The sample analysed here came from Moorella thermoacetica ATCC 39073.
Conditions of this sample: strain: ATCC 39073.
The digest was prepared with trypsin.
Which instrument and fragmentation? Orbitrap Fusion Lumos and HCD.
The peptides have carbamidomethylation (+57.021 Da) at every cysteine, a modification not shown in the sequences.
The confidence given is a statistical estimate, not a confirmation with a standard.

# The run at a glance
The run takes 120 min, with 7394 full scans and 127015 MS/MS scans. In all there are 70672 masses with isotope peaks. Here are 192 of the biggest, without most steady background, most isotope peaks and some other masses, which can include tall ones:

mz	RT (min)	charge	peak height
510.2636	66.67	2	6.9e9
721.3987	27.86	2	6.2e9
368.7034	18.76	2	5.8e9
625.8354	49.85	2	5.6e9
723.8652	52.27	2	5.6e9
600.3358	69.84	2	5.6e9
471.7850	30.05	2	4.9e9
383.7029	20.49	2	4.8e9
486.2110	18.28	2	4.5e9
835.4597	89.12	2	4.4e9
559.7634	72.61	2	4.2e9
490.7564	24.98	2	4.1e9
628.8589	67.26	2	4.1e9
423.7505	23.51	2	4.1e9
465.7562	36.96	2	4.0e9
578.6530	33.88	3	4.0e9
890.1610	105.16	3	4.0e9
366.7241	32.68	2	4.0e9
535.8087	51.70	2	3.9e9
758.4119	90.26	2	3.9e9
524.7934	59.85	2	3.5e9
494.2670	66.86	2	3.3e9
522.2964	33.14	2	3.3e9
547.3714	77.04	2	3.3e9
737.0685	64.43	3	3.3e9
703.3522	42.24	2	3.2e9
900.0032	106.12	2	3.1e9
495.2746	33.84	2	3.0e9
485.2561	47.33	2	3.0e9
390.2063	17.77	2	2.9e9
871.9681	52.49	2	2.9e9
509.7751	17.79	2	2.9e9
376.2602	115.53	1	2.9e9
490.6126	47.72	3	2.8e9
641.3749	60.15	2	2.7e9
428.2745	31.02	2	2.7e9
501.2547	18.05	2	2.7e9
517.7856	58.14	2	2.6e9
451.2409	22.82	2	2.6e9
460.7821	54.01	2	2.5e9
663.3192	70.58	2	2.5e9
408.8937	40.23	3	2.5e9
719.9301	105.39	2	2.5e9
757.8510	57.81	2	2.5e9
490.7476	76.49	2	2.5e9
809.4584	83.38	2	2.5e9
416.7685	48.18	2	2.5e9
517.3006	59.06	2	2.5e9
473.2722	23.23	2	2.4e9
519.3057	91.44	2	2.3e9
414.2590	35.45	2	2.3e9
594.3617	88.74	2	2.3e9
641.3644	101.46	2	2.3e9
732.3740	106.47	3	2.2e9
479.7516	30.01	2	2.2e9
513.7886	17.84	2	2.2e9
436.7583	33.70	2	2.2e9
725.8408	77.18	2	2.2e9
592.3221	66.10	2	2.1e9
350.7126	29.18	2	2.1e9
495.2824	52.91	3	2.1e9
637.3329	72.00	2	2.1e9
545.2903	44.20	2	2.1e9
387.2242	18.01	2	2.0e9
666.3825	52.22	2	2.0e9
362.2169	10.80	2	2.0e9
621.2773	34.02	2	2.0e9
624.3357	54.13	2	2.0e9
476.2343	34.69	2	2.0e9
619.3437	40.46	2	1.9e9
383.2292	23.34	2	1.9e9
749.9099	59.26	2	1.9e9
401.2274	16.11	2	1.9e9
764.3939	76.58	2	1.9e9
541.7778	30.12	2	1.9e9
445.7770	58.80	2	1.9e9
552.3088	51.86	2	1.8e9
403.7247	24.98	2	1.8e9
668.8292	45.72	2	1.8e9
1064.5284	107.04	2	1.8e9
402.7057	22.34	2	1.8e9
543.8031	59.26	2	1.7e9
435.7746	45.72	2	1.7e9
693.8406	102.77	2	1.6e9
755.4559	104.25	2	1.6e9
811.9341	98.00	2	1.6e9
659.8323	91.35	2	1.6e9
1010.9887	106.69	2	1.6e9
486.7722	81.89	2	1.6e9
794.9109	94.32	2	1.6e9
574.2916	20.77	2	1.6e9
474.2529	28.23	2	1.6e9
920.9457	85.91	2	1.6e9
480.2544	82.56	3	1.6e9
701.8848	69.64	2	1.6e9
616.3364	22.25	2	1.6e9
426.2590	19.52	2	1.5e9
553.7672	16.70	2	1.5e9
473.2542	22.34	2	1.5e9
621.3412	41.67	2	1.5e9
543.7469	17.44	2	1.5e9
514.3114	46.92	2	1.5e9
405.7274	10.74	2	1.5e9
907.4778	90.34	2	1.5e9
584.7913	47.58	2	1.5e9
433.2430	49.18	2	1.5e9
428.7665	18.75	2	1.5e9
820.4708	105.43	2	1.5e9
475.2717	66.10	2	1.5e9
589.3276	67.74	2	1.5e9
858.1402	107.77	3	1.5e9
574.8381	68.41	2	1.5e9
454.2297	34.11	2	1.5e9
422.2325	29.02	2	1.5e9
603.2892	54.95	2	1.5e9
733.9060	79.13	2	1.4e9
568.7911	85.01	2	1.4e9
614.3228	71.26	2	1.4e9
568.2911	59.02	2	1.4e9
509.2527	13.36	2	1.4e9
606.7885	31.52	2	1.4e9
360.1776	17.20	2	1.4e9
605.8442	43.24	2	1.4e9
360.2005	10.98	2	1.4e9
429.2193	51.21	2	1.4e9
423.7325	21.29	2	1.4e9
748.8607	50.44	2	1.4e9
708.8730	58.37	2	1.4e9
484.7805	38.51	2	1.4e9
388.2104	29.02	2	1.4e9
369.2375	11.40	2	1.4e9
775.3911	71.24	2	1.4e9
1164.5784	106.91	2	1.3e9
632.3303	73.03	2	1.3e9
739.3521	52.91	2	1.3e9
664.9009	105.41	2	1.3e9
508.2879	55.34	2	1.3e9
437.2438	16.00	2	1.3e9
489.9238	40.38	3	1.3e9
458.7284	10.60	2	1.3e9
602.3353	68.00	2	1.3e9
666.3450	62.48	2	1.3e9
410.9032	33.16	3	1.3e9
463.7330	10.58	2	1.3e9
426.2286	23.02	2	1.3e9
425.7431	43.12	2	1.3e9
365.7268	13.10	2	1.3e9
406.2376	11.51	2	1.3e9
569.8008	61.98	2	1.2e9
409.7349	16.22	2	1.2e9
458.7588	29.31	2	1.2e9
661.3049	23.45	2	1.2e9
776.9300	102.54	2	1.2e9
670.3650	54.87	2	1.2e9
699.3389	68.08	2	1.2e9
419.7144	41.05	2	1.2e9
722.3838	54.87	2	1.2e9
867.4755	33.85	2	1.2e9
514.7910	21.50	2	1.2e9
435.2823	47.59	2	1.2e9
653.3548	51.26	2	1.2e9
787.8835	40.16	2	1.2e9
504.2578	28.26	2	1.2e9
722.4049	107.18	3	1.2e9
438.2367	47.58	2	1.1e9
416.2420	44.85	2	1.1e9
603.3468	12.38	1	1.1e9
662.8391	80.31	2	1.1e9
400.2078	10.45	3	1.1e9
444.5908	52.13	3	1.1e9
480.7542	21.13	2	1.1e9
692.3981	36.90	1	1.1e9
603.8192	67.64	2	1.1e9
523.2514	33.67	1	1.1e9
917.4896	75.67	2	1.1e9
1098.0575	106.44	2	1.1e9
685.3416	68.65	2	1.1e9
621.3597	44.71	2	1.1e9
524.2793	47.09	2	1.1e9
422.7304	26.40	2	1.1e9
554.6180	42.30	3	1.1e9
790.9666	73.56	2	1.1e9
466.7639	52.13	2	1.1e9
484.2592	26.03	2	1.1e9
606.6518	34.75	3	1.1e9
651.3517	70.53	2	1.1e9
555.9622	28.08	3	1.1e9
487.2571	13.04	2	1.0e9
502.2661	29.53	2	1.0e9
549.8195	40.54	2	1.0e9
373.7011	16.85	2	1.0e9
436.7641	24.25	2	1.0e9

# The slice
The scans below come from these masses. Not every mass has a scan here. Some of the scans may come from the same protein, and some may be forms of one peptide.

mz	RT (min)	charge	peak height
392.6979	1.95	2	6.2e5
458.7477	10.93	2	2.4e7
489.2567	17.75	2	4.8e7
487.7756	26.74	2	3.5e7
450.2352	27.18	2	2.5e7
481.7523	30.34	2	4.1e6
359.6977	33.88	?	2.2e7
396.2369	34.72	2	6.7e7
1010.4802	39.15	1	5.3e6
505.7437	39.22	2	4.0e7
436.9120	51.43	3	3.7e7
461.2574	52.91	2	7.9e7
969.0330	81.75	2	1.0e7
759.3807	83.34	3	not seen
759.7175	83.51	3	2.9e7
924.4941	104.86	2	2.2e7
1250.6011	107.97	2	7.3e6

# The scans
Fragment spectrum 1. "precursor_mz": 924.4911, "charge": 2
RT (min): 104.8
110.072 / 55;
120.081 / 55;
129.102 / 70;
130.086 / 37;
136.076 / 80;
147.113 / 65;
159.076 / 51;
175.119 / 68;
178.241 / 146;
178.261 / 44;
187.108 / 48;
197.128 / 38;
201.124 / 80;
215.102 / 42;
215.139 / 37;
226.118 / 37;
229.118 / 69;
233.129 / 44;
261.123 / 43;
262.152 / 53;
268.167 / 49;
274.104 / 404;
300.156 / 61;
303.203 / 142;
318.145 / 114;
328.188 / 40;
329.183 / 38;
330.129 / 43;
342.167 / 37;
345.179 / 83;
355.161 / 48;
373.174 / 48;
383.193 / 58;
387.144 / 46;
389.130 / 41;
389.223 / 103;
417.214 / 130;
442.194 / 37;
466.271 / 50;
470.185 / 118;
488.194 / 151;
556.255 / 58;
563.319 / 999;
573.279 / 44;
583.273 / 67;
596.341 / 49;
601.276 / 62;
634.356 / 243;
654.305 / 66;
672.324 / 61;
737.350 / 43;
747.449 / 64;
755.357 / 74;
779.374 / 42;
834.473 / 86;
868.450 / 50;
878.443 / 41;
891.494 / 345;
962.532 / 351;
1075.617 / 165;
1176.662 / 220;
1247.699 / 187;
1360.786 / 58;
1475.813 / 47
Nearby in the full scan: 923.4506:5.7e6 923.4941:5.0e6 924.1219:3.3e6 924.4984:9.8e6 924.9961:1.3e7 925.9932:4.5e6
Peptide: TGDVDLATLAGSLAPYGVK
Match probability: 99%
From: Pyruvate formate-lyase activating enzyme (Moth_0877, Q2RK45)
Ion assignments:
563.319: y(5)+
274.104: b(3)+
962.532: y(10)+
891.494: y(9)+
634.356: y(6)+
1176.662: y(12)+
1247.699: y(13)+
1075.617: y(11)+
303.203: y(3)+
417.214: internal PYGV
470.185: b(5)-H2O+
318.145: internal PYG
834.473: y(8)+
345.179: a(4)+
201.124: internal SL
136.076: imm(Y)
755.357: b(8)-H2O+
129.102: y(1)-H2O+
229.118: internal DL
583.273: b(6)-H2O+
654.305: b(7)-H2O+
147.113: y(1)+
747.449: y(7)+
300.156: internal DLA
672.324: b(7)+
1360.786: y(14)+
159.076: b(2)+
466.271: y(4)+
868.450: b(9)-H2O+
355.161: b(4)-H2O+
187.108: internal DV-CO
373.174: b(4)+
1475.813: y(15)+
233.129: internal PY-CO
330.129: internal DVD
261.123: internal PY
215.102: internal DV
328.188: internal VDL
197.128: internal TL-H2O
329.183: internal LAGS
215.139: internal TL
130.086: y(1)-NH3+

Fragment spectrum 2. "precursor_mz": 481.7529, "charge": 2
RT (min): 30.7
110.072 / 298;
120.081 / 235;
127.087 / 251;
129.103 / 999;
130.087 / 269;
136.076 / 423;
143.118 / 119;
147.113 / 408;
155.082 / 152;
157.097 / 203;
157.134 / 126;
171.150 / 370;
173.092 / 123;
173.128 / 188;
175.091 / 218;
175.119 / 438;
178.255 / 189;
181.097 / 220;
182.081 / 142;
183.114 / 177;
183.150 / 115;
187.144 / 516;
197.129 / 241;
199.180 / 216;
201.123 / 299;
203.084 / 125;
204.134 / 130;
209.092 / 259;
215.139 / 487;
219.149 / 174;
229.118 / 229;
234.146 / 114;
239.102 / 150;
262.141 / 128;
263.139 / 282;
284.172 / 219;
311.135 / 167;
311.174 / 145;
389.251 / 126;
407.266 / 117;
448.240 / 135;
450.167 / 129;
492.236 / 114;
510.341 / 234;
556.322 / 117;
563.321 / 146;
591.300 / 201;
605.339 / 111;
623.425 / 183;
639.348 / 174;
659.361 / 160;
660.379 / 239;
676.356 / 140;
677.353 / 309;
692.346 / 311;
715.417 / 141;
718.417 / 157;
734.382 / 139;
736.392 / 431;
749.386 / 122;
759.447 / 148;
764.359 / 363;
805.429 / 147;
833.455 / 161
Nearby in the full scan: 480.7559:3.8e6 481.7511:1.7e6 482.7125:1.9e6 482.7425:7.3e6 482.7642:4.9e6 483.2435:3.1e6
Peptide: EPPSYLTR
Match probability: 85%
From: Pyruvate formate-lyase activating enzyme (Moth_0877, Q2RK45)
Ion assignments:
175.119: y(1)+
736.392: y(6)+
136.076: imm(Y)
209.092: b(2)-H2O+
639.348: y(5)+
833.455: y(7)+
311.174: y(5)-H2O++
389.251: y(3)+

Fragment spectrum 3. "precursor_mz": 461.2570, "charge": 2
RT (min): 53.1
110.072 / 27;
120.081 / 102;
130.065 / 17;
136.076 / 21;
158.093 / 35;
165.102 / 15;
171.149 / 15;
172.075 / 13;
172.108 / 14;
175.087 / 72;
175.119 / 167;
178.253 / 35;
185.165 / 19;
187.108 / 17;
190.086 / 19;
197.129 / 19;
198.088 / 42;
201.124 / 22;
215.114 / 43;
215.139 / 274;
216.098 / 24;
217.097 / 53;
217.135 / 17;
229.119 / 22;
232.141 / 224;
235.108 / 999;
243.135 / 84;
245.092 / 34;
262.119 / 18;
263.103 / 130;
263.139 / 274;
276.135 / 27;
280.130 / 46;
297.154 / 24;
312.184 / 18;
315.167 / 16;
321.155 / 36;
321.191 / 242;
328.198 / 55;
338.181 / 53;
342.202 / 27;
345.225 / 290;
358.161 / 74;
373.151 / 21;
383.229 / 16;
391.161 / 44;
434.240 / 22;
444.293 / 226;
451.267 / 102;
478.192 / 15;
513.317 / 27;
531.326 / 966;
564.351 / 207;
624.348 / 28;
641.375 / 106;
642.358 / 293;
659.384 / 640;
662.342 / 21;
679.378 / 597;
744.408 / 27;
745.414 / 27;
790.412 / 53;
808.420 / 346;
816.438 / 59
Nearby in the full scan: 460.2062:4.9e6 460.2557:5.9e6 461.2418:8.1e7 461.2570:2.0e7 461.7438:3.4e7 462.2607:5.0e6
Peptide: LEDLLYR
Match probability: 99%
From: Pyruvate formate-lyase activating enzyme (Moth_0877, Q2RK45)
Ion assignments:
679.378: y(5)+
808.420: y(6)+
215.139: a(2)+
564.351: y(4)+
175.119: y(1)+
451.267: y(3)+
243.135: b(2)+
358.161: b(3)+
338.181: y(2)+
790.412: y(6)-H2O+
321.155: y(2)-NH3+
158.093: y(1)-NH3+
342.202: internal DLL
434.240: y(3)-NH3+
136.076: imm(Y)
Another precursor seems to contribute: DFQSVIGR (2+, m/z 461.24): y(2)+ 232.141, b(2)+ 263.103, y(3)+ 345.225, b(3)+ 391.161, y(4)+ 444.293, b(4)+ 478.192, y(5)+ 531.326, y(6)+ 659.384

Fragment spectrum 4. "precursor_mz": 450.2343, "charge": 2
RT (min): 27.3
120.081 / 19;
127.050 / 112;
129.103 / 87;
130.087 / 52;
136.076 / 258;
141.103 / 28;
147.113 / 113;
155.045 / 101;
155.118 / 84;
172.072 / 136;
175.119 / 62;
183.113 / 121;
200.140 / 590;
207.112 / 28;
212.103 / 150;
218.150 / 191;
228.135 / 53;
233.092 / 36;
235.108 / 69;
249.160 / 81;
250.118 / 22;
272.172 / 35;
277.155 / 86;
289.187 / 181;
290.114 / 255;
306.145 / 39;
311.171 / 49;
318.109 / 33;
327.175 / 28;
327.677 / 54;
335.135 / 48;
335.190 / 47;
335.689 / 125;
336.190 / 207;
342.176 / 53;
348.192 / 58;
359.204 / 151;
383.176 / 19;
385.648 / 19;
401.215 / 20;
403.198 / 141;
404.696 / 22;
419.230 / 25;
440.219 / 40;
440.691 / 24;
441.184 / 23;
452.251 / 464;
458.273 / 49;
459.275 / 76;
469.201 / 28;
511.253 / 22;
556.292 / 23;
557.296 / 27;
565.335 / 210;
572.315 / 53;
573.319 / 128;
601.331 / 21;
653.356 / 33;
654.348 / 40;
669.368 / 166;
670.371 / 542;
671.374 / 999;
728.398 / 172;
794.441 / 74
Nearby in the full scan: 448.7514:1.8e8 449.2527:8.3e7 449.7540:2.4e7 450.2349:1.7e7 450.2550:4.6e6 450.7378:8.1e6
Peptide: GNYLYAAK
Match probability: 90%
From: Putative sulfite reductase-associated electron transfer protein DsrK (Moth_1606, Q2RI27)
Ion assignments:
200.140: y(2)-H2O+
452.251: y(4)+
136.076: imm(Y)
565.335: y(5)+
218.150: y(2)+
289.187: y(3)+
728.398: y(6)+
172.072: b(2)+
147.113: y(1)+
155.045: b(2)-NH3+
129.103: y(1)-H2O+
348.192: internal LYA
130.087: y(1)-NH3+
335.135: b(3)+
440.219: internal YLY
306.145: internal YAA
318.109: b(3)-NH3+
419.230: internal LYAA
511.253: internal YLYA
Another precursor seems to contribute: NLPNVPSR (2+, m/z 448.75): y(1)+ 175.119, b(2)+ 228.135, y(3)+ 359.204, y(4)+ 458.273, y(5)+ 572.315, y(6)+ 669.368

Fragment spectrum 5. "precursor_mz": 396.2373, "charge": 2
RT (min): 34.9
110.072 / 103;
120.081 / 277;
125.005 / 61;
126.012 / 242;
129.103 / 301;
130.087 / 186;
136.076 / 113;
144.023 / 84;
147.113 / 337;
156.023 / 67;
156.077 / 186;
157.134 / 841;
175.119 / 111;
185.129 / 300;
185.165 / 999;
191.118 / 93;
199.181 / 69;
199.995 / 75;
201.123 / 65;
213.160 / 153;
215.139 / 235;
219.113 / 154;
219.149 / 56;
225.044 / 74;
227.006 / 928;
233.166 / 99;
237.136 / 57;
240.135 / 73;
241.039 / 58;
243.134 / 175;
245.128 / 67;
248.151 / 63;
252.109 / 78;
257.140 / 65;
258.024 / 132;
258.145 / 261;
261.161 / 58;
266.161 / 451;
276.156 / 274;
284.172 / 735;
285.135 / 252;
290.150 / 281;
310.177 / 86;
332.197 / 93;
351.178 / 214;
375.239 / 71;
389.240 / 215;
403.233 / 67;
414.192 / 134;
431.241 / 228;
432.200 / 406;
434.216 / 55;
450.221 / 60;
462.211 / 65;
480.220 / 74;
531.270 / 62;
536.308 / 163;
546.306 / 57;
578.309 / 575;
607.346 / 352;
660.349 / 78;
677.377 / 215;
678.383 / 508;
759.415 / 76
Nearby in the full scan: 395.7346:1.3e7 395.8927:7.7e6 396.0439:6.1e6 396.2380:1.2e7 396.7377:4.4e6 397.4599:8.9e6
Peptide: LAAFIEK
Match probability: 99%
From: Pyruvate formate-lyase activating enzyme (Moth_0877, Q2RK45)
Ion assignments:
157.134: a(2)+
678.383: y(6)+
607.346: y(5)+
147.113: y(1)+
129.103: y(1)-H2O+
185.129: b(2)+
290.150: internal AAF
120.081: imm(F)
276.156: y(2)+
258.145: y(2)-H2O+
389.240: y(3)+
130.087: y(1)-NH3+
536.308: y(4)+
332.197: internal AFI
375.239: a(4)+
403.233: b(4)+

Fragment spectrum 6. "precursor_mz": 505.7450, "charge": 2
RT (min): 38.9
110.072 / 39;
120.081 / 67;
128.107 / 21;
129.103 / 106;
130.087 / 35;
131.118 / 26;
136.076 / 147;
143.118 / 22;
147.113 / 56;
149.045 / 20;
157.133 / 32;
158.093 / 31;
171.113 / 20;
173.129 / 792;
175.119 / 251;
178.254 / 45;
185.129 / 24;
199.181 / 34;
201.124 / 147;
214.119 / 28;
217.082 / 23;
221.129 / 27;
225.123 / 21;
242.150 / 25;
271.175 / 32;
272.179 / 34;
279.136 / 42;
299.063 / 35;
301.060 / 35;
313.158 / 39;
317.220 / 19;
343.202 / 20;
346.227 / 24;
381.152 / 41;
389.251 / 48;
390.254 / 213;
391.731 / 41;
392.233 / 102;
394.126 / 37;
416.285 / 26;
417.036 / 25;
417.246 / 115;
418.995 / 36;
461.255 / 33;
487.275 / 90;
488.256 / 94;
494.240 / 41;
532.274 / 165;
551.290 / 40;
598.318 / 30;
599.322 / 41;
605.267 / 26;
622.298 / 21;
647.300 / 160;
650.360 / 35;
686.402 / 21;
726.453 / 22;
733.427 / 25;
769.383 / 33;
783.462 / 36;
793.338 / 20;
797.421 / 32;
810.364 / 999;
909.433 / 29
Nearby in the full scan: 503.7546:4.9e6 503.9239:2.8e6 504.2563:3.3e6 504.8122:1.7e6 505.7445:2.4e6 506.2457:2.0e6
Peptide: TVYDDLER
Match probability: 99%
From: Pyruvate formate-lyase activating enzyme (Moth_0877, Q2RK45)
Ion assignments:
810.364: y(6)+
173.129: a(2)+
175.119: y(1)+
532.274: y(4)+
647.300: y(5)+
201.124: b(2)+
136.076: imm(Y)
417.246: y(3)+
394.126: internal YDD
158.093: y(1)-NH3+
909.433: y(7)+
793.338: y(6)-NH3+

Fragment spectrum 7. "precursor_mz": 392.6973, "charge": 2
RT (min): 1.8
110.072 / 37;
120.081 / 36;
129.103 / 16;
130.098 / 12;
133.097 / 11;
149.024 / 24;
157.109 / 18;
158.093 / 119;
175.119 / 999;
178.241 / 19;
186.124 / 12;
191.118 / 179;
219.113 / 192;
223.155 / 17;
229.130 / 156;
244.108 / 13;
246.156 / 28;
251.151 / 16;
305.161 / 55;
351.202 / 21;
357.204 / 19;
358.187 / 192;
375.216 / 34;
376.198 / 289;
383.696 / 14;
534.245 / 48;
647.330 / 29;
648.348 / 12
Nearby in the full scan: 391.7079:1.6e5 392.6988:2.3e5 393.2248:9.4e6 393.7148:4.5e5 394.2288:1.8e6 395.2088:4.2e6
Peptide: HLAAGCR
Match probability: 40%
From: Pyruvate formate-lyase activating enzyme (Moth_0877, Q2RK45), if the peptide is right
Ion assignments:
175.119: y(1)+
158.093: y(1)-NH3+
534.245: y(5)+
110.072: imm(H)
375.216: b(4)-H2O+
647.330: y(6)+
157.109: y(1)-H2O+
223.155: a(2)+
251.151: b(2)+
383.696: parent-H2O++

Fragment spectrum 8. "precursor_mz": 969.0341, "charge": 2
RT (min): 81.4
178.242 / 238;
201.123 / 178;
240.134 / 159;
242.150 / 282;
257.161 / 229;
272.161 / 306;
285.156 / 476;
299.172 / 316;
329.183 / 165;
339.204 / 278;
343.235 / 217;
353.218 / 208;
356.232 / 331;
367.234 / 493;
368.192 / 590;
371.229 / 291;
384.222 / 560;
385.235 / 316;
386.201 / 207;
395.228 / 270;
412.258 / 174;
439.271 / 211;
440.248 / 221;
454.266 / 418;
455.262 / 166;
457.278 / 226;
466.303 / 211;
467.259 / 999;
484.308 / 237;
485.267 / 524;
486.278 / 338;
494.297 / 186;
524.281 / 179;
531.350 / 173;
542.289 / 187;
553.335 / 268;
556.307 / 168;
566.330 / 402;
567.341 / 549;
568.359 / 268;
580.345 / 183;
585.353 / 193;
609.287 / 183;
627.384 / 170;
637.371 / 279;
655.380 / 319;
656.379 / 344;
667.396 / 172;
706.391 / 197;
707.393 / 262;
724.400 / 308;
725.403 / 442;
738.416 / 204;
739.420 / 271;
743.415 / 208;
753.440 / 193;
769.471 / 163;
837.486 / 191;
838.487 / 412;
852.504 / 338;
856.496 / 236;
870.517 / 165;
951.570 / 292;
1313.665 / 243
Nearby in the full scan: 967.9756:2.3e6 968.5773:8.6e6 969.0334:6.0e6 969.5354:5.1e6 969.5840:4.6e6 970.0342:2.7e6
Peptide: QLGIVITDQPPEDAVTIK
Match probability: 90%
From: Pyruvate formate-lyase activating enzyme (Moth_0877, Q2RK45)
Ion assignments:
485.267: y(9)++
299.172: b(3)+
242.150: b(2)+
395.228: b(4)-NH3+
1313.665: y(12)+
343.235: y(3)-H2O+
494.297: b(5)-NH3+
412.258: b(4)+
531.350: y(5)+

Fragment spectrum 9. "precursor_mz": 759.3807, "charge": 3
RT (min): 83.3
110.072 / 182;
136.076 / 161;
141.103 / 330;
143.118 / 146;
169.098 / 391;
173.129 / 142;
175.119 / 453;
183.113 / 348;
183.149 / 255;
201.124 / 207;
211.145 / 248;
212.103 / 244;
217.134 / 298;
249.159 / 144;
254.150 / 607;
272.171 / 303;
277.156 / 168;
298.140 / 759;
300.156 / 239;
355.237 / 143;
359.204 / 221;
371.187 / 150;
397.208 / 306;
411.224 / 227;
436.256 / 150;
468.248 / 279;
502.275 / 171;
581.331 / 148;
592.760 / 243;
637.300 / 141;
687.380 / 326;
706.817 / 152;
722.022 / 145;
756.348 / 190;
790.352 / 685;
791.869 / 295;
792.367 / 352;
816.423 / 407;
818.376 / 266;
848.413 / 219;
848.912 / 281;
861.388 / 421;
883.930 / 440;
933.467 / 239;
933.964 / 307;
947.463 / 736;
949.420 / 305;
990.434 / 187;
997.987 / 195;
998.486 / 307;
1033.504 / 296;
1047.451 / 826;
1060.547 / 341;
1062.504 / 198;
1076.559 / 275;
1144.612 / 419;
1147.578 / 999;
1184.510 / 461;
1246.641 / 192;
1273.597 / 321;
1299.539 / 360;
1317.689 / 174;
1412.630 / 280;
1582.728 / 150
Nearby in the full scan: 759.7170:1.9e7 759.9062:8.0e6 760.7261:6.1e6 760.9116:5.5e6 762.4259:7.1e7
Peptide: LPAEVAIAVLDHGEAPQGMSDR
Match probability: 99%
From: Pyruvate formate-lyase activating enzyme (Moth_0877, Q2RK45)
Ion assignments:
1047.451: y(10)+
298.140: internal PAE
790.352: y(7)+
1184.510: y(11)+
175.119: y(1)+
883.930: y(17)++
861.388: y(8)+
1299.539: y(12)+
792.367: y(15)++ isotope
933.964: y(18)++ isotope
998.486: y(19)++ isotope
397.208: internal PAEV
1033.504: y(20)++
791.869: y(15)++
848.912: y(16)++ isotope
1412.630: y(13)+
468.248: internal PAEVA
183.149: a(2)+
211.145: b(2)+
592.760: y(11)++
300.156: internal AEV
933.467: y(18)++
411.224: b(4)+
848.413: y(16)++
997.987: y(19)++
756.348: y(14)++
990.434: y(9)+
110.072: imm(H)
706.817: y(13)++
1582.728: y(15)+
581.331: b(6)+
355.237: internal VAIA
Another precursor seems to contribute: VTAVSLMESQLSPR (2+, m/z 759.41): b(2)+ 201.124, y(2)+ 272.171, y(3)+ 359.204, y(6)+ 687.380, y(7)+ 816.423, y(8)+ 947.463, y(9)+ 1060.547, y(10)+ 1147.578, b(12)+ 1246.641, y(12)+ 1317.689

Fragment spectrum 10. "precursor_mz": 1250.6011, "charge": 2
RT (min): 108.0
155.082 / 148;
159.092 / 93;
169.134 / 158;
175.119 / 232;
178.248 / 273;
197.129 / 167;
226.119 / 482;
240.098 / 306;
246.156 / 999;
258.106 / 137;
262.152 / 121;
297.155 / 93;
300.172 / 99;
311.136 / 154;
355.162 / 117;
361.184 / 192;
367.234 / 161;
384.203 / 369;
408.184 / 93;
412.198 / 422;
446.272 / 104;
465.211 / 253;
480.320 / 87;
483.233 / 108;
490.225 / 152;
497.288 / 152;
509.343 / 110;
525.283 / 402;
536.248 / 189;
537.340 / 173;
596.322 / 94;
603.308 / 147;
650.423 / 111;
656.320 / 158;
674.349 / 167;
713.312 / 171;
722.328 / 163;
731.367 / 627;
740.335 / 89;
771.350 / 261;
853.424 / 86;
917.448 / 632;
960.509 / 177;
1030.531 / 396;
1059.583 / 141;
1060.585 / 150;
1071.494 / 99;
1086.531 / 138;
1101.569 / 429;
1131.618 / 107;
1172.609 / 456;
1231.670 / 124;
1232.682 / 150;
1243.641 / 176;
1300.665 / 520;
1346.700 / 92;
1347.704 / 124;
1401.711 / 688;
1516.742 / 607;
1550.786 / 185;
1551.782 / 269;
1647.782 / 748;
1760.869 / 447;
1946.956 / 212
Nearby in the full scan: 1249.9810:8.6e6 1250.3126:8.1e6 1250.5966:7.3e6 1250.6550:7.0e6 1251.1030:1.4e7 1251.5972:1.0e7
Peptide: EQAPGAWLMDTGAAALWGALEDAR
Match probability: 99%
From: Pyruvate formate-lyase activating enzyme (Moth_0877, Q2RK45)
Ion assignments:
246.156: y(2)+
1647.782: y(16)+
1401.711: y(14)+
917.448: y(8)+
731.367: y(7)+
1516.742: y(15)+
1300.665: y(13)+
226.119: internal APG
1172.609: y(11)+
1760.869: y(17)+
1101.569: y(10)+
412.198: internal PGAW
525.283: internal PGAWL
1030.531: y(9)+
240.098: b(2)-H2O+
465.211: b(5)-H2O+
175.119: y(1)+
1946.956: y(18)+
361.184: y(3)+
536.248: b(6)-H2O+
1243.641: y(12)+
674.349: y(6)+
722.328: b(7)-H2O+
656.320: internal PGAWLM
311.136: b(3)-H2O+
490.225: y(4)+
155.082: internal PG
603.308: y(5)+
1086.531: y(21)++
258.106: b(2)+
300.172: internal WL
159.092: imm(W)
297.155: internal QAP
408.184: b(4)-H2O+
740.335: b(7)+
853.424: b(8)+
Another precursor seems to contribute: GLPVIGIPGTIDNDIAGTDYTIGFDTAVNTAVEAISR (3+, m/z 1249.65): y(2)+ 262.152, b(4)+ 367.234, y(4)+ 446.272, b(5)+ 480.320, b(6)+ 537.340, b(7)+ 650.423, y(9)+ 960.509, y(10)+ 1059.583, y(12)+ 1231.670, y(13)+ 1346.700, y(15)+ 1550.786

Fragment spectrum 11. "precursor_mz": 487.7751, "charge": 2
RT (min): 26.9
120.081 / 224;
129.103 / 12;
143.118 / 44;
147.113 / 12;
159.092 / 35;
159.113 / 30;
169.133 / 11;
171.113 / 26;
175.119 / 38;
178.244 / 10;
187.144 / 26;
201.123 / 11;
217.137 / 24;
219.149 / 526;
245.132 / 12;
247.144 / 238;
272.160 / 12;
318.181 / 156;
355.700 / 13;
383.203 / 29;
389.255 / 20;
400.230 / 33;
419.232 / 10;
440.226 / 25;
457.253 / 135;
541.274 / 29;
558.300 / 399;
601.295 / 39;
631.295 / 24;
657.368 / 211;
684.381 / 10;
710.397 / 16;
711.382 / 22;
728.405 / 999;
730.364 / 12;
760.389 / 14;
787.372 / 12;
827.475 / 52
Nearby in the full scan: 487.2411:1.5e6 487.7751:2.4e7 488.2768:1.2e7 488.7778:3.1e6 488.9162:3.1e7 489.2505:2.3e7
Peptide: FVAVTGPQR
Match probability: 99%
From: Pyruvate formate-lyase activating enzyme (Moth_0877, Q2RK45)
Ion assignments:
728.405: y(7)+
219.149: a(2)+
558.300: y(5)+
247.144: b(2)+
120.081: imm(F)
657.368: y(6)+
318.181: b(3)+
457.253: y(4)+
827.475: y(8)+
143.118: internal VA-CO
175.119: y(1)+
400.230: y(3)+
383.203: y(3)-NH3+
541.274: y(5)-NH3+
171.113: internal VA
440.226: y(4)-NH3+
711.382: y(7)-NH3+
710.397: y(7)-H2O+
355.700: y(7)-H2O++
272.160: internal AVT
201.123: internal VT

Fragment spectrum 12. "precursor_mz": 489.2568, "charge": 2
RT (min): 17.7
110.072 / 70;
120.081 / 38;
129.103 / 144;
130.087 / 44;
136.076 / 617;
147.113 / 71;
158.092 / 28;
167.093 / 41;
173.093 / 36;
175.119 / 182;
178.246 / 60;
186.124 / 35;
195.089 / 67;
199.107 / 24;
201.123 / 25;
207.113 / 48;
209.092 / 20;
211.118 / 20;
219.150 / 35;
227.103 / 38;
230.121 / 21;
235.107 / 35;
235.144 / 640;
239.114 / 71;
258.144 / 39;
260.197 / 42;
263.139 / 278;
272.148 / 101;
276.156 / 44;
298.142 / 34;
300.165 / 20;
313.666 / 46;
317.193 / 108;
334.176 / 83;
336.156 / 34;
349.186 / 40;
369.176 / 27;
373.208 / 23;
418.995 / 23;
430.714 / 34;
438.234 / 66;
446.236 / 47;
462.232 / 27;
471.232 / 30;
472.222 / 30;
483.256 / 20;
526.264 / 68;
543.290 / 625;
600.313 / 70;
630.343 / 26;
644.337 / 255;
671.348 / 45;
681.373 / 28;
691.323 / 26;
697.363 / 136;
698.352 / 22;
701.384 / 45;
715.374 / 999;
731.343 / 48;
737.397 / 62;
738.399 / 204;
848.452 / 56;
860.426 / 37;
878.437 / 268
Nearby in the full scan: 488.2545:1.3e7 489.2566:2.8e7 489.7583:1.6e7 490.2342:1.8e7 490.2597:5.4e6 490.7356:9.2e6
Peptide: VYATPEAAR
Match probability: 99%
From: Pyruvate formate-lyase activating enzyme (Moth_0877, Q2RK45)
Ion assignments:
715.374: y(7)+
235.144: a(2)+
543.290: y(5)+
136.076: imm(Y)
263.139: b(2)+
878.437: y(8)+
644.337: y(6)+
175.119: y(1)+
697.363: y(7)-H2O+
317.193: y(3)+
272.148: y(5)++
334.176: b(3)+
526.264: y(5)-NH3+
207.113: internal YA-CO
446.236: y(4)+
313.666: y(6)-H2O++
349.186: y(7)-H2O++
227.103: internal PE
860.426: y(8)-H2O+
173.093: internal AT
235.107: internal YA
298.142: internal PEA
430.714: y(8)-H2O++
336.156: internal YAT
158.092: y(1)-NH3+
369.176: internal PEAA
199.107: internal TP
698.352: y(7)-NH3+
209.092: internal PE-H2O
300.165: y(3)-NH3+

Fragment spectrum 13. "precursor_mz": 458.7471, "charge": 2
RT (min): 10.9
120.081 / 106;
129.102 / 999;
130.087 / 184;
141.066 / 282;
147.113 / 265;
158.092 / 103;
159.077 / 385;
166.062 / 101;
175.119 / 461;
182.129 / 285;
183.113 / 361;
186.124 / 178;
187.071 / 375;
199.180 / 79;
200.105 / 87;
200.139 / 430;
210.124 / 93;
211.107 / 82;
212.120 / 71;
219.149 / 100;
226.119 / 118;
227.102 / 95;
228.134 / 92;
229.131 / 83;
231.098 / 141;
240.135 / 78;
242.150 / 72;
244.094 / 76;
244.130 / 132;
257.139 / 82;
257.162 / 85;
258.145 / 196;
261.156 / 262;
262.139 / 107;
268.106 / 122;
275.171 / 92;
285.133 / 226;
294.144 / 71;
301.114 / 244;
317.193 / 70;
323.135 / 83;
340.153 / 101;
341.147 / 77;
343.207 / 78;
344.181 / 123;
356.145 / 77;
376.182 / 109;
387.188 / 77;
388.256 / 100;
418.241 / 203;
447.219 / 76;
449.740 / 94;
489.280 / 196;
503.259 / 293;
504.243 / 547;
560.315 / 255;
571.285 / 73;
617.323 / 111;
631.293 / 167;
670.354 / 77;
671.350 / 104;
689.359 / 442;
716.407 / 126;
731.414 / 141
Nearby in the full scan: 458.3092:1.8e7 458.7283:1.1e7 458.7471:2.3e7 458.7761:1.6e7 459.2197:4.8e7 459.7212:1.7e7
Peptide: QVEAATAAR
Match probability: 99%
From: Pyruvate formate-lyase activating enzyme (Moth_0877, Q2RK45)
Ion assignments:
175.119: y(1)+
689.359: y(7)+
200.139: a(2)+
560.315: y(6)+
418.241: y(4)+
489.280: y(5)+
244.130: internal AAT
226.119: internal AAT-H2O
671.350: y(7)-H2O+
158.092: y(1)-NH3+
340.153: b(3)-NH3+
449.740: parent-H2O++
210.124: b(2)-H2O+
228.134: b(2)+
229.131: y(2)-NH3+
211.107: b(2)-NH3+
317.193: y(3)+

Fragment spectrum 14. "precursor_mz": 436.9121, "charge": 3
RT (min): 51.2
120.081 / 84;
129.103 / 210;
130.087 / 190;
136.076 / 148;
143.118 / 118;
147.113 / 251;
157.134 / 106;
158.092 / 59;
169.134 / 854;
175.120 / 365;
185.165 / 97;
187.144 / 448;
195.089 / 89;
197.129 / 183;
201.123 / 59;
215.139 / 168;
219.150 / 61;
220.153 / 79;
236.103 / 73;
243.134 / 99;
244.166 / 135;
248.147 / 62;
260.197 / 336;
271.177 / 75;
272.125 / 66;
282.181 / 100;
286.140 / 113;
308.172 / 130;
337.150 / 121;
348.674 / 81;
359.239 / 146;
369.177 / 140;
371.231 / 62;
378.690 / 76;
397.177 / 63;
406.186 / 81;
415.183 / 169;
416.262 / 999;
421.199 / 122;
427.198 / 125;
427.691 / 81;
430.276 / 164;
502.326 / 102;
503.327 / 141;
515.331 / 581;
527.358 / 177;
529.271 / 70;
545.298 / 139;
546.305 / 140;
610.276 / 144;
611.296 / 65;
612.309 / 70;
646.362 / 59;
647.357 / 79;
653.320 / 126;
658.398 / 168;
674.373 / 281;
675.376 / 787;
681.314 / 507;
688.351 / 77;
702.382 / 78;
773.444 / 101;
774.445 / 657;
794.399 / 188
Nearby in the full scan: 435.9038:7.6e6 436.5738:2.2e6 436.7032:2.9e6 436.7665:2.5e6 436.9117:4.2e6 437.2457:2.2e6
Peptide: GHLMGGGALVGALR
Match probability: 99%
From: Pyruvate formate-lyase activating enzyme (Moth_0877, Q2RK45)
Ion assignments:
416.262: y(4)+
515.331: y(5)+
681.314: b(8)+
175.120: y(1)+
794.399: b(9)+
359.239: y(3)+
610.276: b(7)+
308.172: b(3)+
653.320: a(8)+
421.199: b(4)-H2O+
195.089: b(2)+
271.177: y(2)-NH3+
158.092: y(1)-NH3+

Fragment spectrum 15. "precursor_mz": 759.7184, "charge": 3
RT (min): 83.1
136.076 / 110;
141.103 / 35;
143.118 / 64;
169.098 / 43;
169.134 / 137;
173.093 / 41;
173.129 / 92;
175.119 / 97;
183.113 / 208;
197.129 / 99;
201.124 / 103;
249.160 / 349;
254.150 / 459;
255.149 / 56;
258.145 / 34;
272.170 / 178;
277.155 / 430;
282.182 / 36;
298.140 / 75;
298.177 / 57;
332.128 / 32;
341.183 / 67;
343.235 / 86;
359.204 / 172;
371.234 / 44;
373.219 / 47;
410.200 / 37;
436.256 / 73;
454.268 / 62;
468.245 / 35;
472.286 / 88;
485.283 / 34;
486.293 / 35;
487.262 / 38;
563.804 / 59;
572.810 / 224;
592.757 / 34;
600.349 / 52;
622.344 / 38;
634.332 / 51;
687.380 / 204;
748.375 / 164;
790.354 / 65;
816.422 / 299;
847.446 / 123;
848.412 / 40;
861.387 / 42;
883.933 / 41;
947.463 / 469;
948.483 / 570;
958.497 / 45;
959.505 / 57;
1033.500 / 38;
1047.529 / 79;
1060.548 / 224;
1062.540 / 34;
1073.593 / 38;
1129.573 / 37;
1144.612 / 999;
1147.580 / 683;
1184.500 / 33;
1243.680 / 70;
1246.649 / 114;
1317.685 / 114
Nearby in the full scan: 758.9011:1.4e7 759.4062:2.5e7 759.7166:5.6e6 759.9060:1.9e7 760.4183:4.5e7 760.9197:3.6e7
Peptide: LPAEVAIAVLDHGEAPQGMSDR selected as M+1
Match probability: 55%
From: Pyruvate formate-lyase activating enzyme (Moth_0877, Q2RK45), if the peptide is right
Ion assignments:
847.446: b(17)-H2O++
175.119: y(1)+
790.354: y(7)+
861.387: y(8)+
883.933: y(17)++
848.412: y(16)++
1033.500: y(20)++
282.182: b(3)+
592.757: y(11)++
1184.500: y(11)+

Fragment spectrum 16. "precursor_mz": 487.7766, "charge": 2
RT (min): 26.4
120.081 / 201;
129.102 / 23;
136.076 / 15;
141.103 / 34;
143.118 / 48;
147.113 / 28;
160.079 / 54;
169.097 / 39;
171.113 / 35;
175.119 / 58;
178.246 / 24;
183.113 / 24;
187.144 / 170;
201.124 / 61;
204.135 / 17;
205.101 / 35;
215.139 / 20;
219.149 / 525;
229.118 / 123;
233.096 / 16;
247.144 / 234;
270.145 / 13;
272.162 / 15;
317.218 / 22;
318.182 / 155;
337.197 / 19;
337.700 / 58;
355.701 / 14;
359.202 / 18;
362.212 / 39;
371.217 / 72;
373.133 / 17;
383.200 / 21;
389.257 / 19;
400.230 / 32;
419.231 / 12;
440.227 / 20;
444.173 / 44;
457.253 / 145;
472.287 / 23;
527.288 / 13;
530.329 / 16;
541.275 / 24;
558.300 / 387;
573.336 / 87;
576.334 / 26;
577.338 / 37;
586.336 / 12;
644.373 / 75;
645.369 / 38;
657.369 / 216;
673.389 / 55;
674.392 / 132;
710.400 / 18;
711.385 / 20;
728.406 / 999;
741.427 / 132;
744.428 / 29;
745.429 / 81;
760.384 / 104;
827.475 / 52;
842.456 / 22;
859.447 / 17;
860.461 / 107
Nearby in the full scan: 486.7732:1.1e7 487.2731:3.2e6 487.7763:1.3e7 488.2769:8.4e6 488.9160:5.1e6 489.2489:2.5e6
The same precursor as scan 11 and at about the same time. Recurring here: scan 11's b(3)+, y(1)+, y(3)+, y(4)+, y(5)+, y(6)+, y(7)+ and y(8)+.
Peptide: FVAVTGPQR
Match probability: 99%
From: Pyruvate formate-lyase activating enzyme (Moth_0877, Q2RK45)
Ion assignments:
728.406: y(7)+
219.149: a(2)+
558.300: y(5)+
247.144: b(2)+
657.369: y(6)+
120.081: imm(F)
318.182: b(3)+
457.253: y(4)+
201.124: internal VT
175.119: y(1)+
827.475: y(8)+
143.118: internal VA-CO
171.113: internal VA
400.230: y(3)+
183.113: internal VT-H2O
541.275: y(5)-NH3+
383.200: y(3)-NH3+
440.227: y(4)-NH3+
711.385: y(7)-NH3+
710.400: y(7)-H2O+
272.162: internal AVT
355.701: y(7)-H2O++

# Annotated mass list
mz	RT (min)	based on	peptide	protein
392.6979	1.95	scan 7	HLAAGCR (only a guess)	Pyruvate formate-lyase activating enzyme (Q2RK45), if the peptide is right
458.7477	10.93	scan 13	QVEAATAAR	Pyruvate formate-lyase activating enzyme (Q2RK45)
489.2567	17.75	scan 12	VYATPEAAR	Pyruvate formate-lyase activating enzyme (Q2RK45)
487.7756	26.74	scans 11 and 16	FVAVTGPQR	Pyruvate formate-lyase activating enzyme (Q2RK45)
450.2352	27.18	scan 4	GNYLYAAK	Putative sulfite reductase-associated electron transfer protein DsrK (Q2RI27)
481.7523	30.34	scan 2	EPPSYLTR	Pyruvate formate-lyase activating enzyme (Q2RK45)
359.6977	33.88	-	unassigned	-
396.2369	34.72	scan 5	LAAFIEK	Pyruvate formate-lyase activating enzyme (Q2RK45)
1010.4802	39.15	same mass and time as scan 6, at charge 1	TVYDDLER	Pyruvate formate-lyase activating enzyme (Q2RK45)
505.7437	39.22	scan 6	TVYDDLER	Pyruvate formate-lyase activating enzyme (Q2RK45)
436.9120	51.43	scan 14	GHLMGGGALVGALR	Pyruvate formate-lyase activating enzyme (Q2RK45)
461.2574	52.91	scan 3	LEDLLYR	Pyruvate formate-lyase activating enzyme (Q2RK45)
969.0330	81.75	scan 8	QLGIVITDQPPEDAVTIK	Pyruvate formate-lyase activating enzyme (Q2RK45)
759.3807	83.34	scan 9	LPAEVAIAVLDHGEAPQGMSDR	Pyruvate formate-lyase activating enzyme (Q2RK45)
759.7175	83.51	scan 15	LPAEVAIAVLDHGEAPQGMSDR selected as M+1 (uncertain)	Pyruvate formate-lyase activating enzyme (Q2RK45), if the peptide is right
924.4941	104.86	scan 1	TGDVDLATLAGSLAPYGVK	Pyruvate formate-lyase activating enzyme (Q2RK45)
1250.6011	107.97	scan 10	EQAPGAWLMDTGAAALWGALEDAR	Pyruvate formate-lyase activating enzyme (Q2RK45)

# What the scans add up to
- Scans 1, 2, 3, 5, 6, 8, 9, 10, 11, 12, 13, 14 and 16: 12 peptides of Pyruvate formate-lyase activating enzyme (Moth_0877, Q2RK45). These scans cover residues 45-53, 60-73, 82-98, 101-159, 176-190, 196-219, 264-270 and 303-311 of its 347 residues. Scans 7 and 15 may belong here too.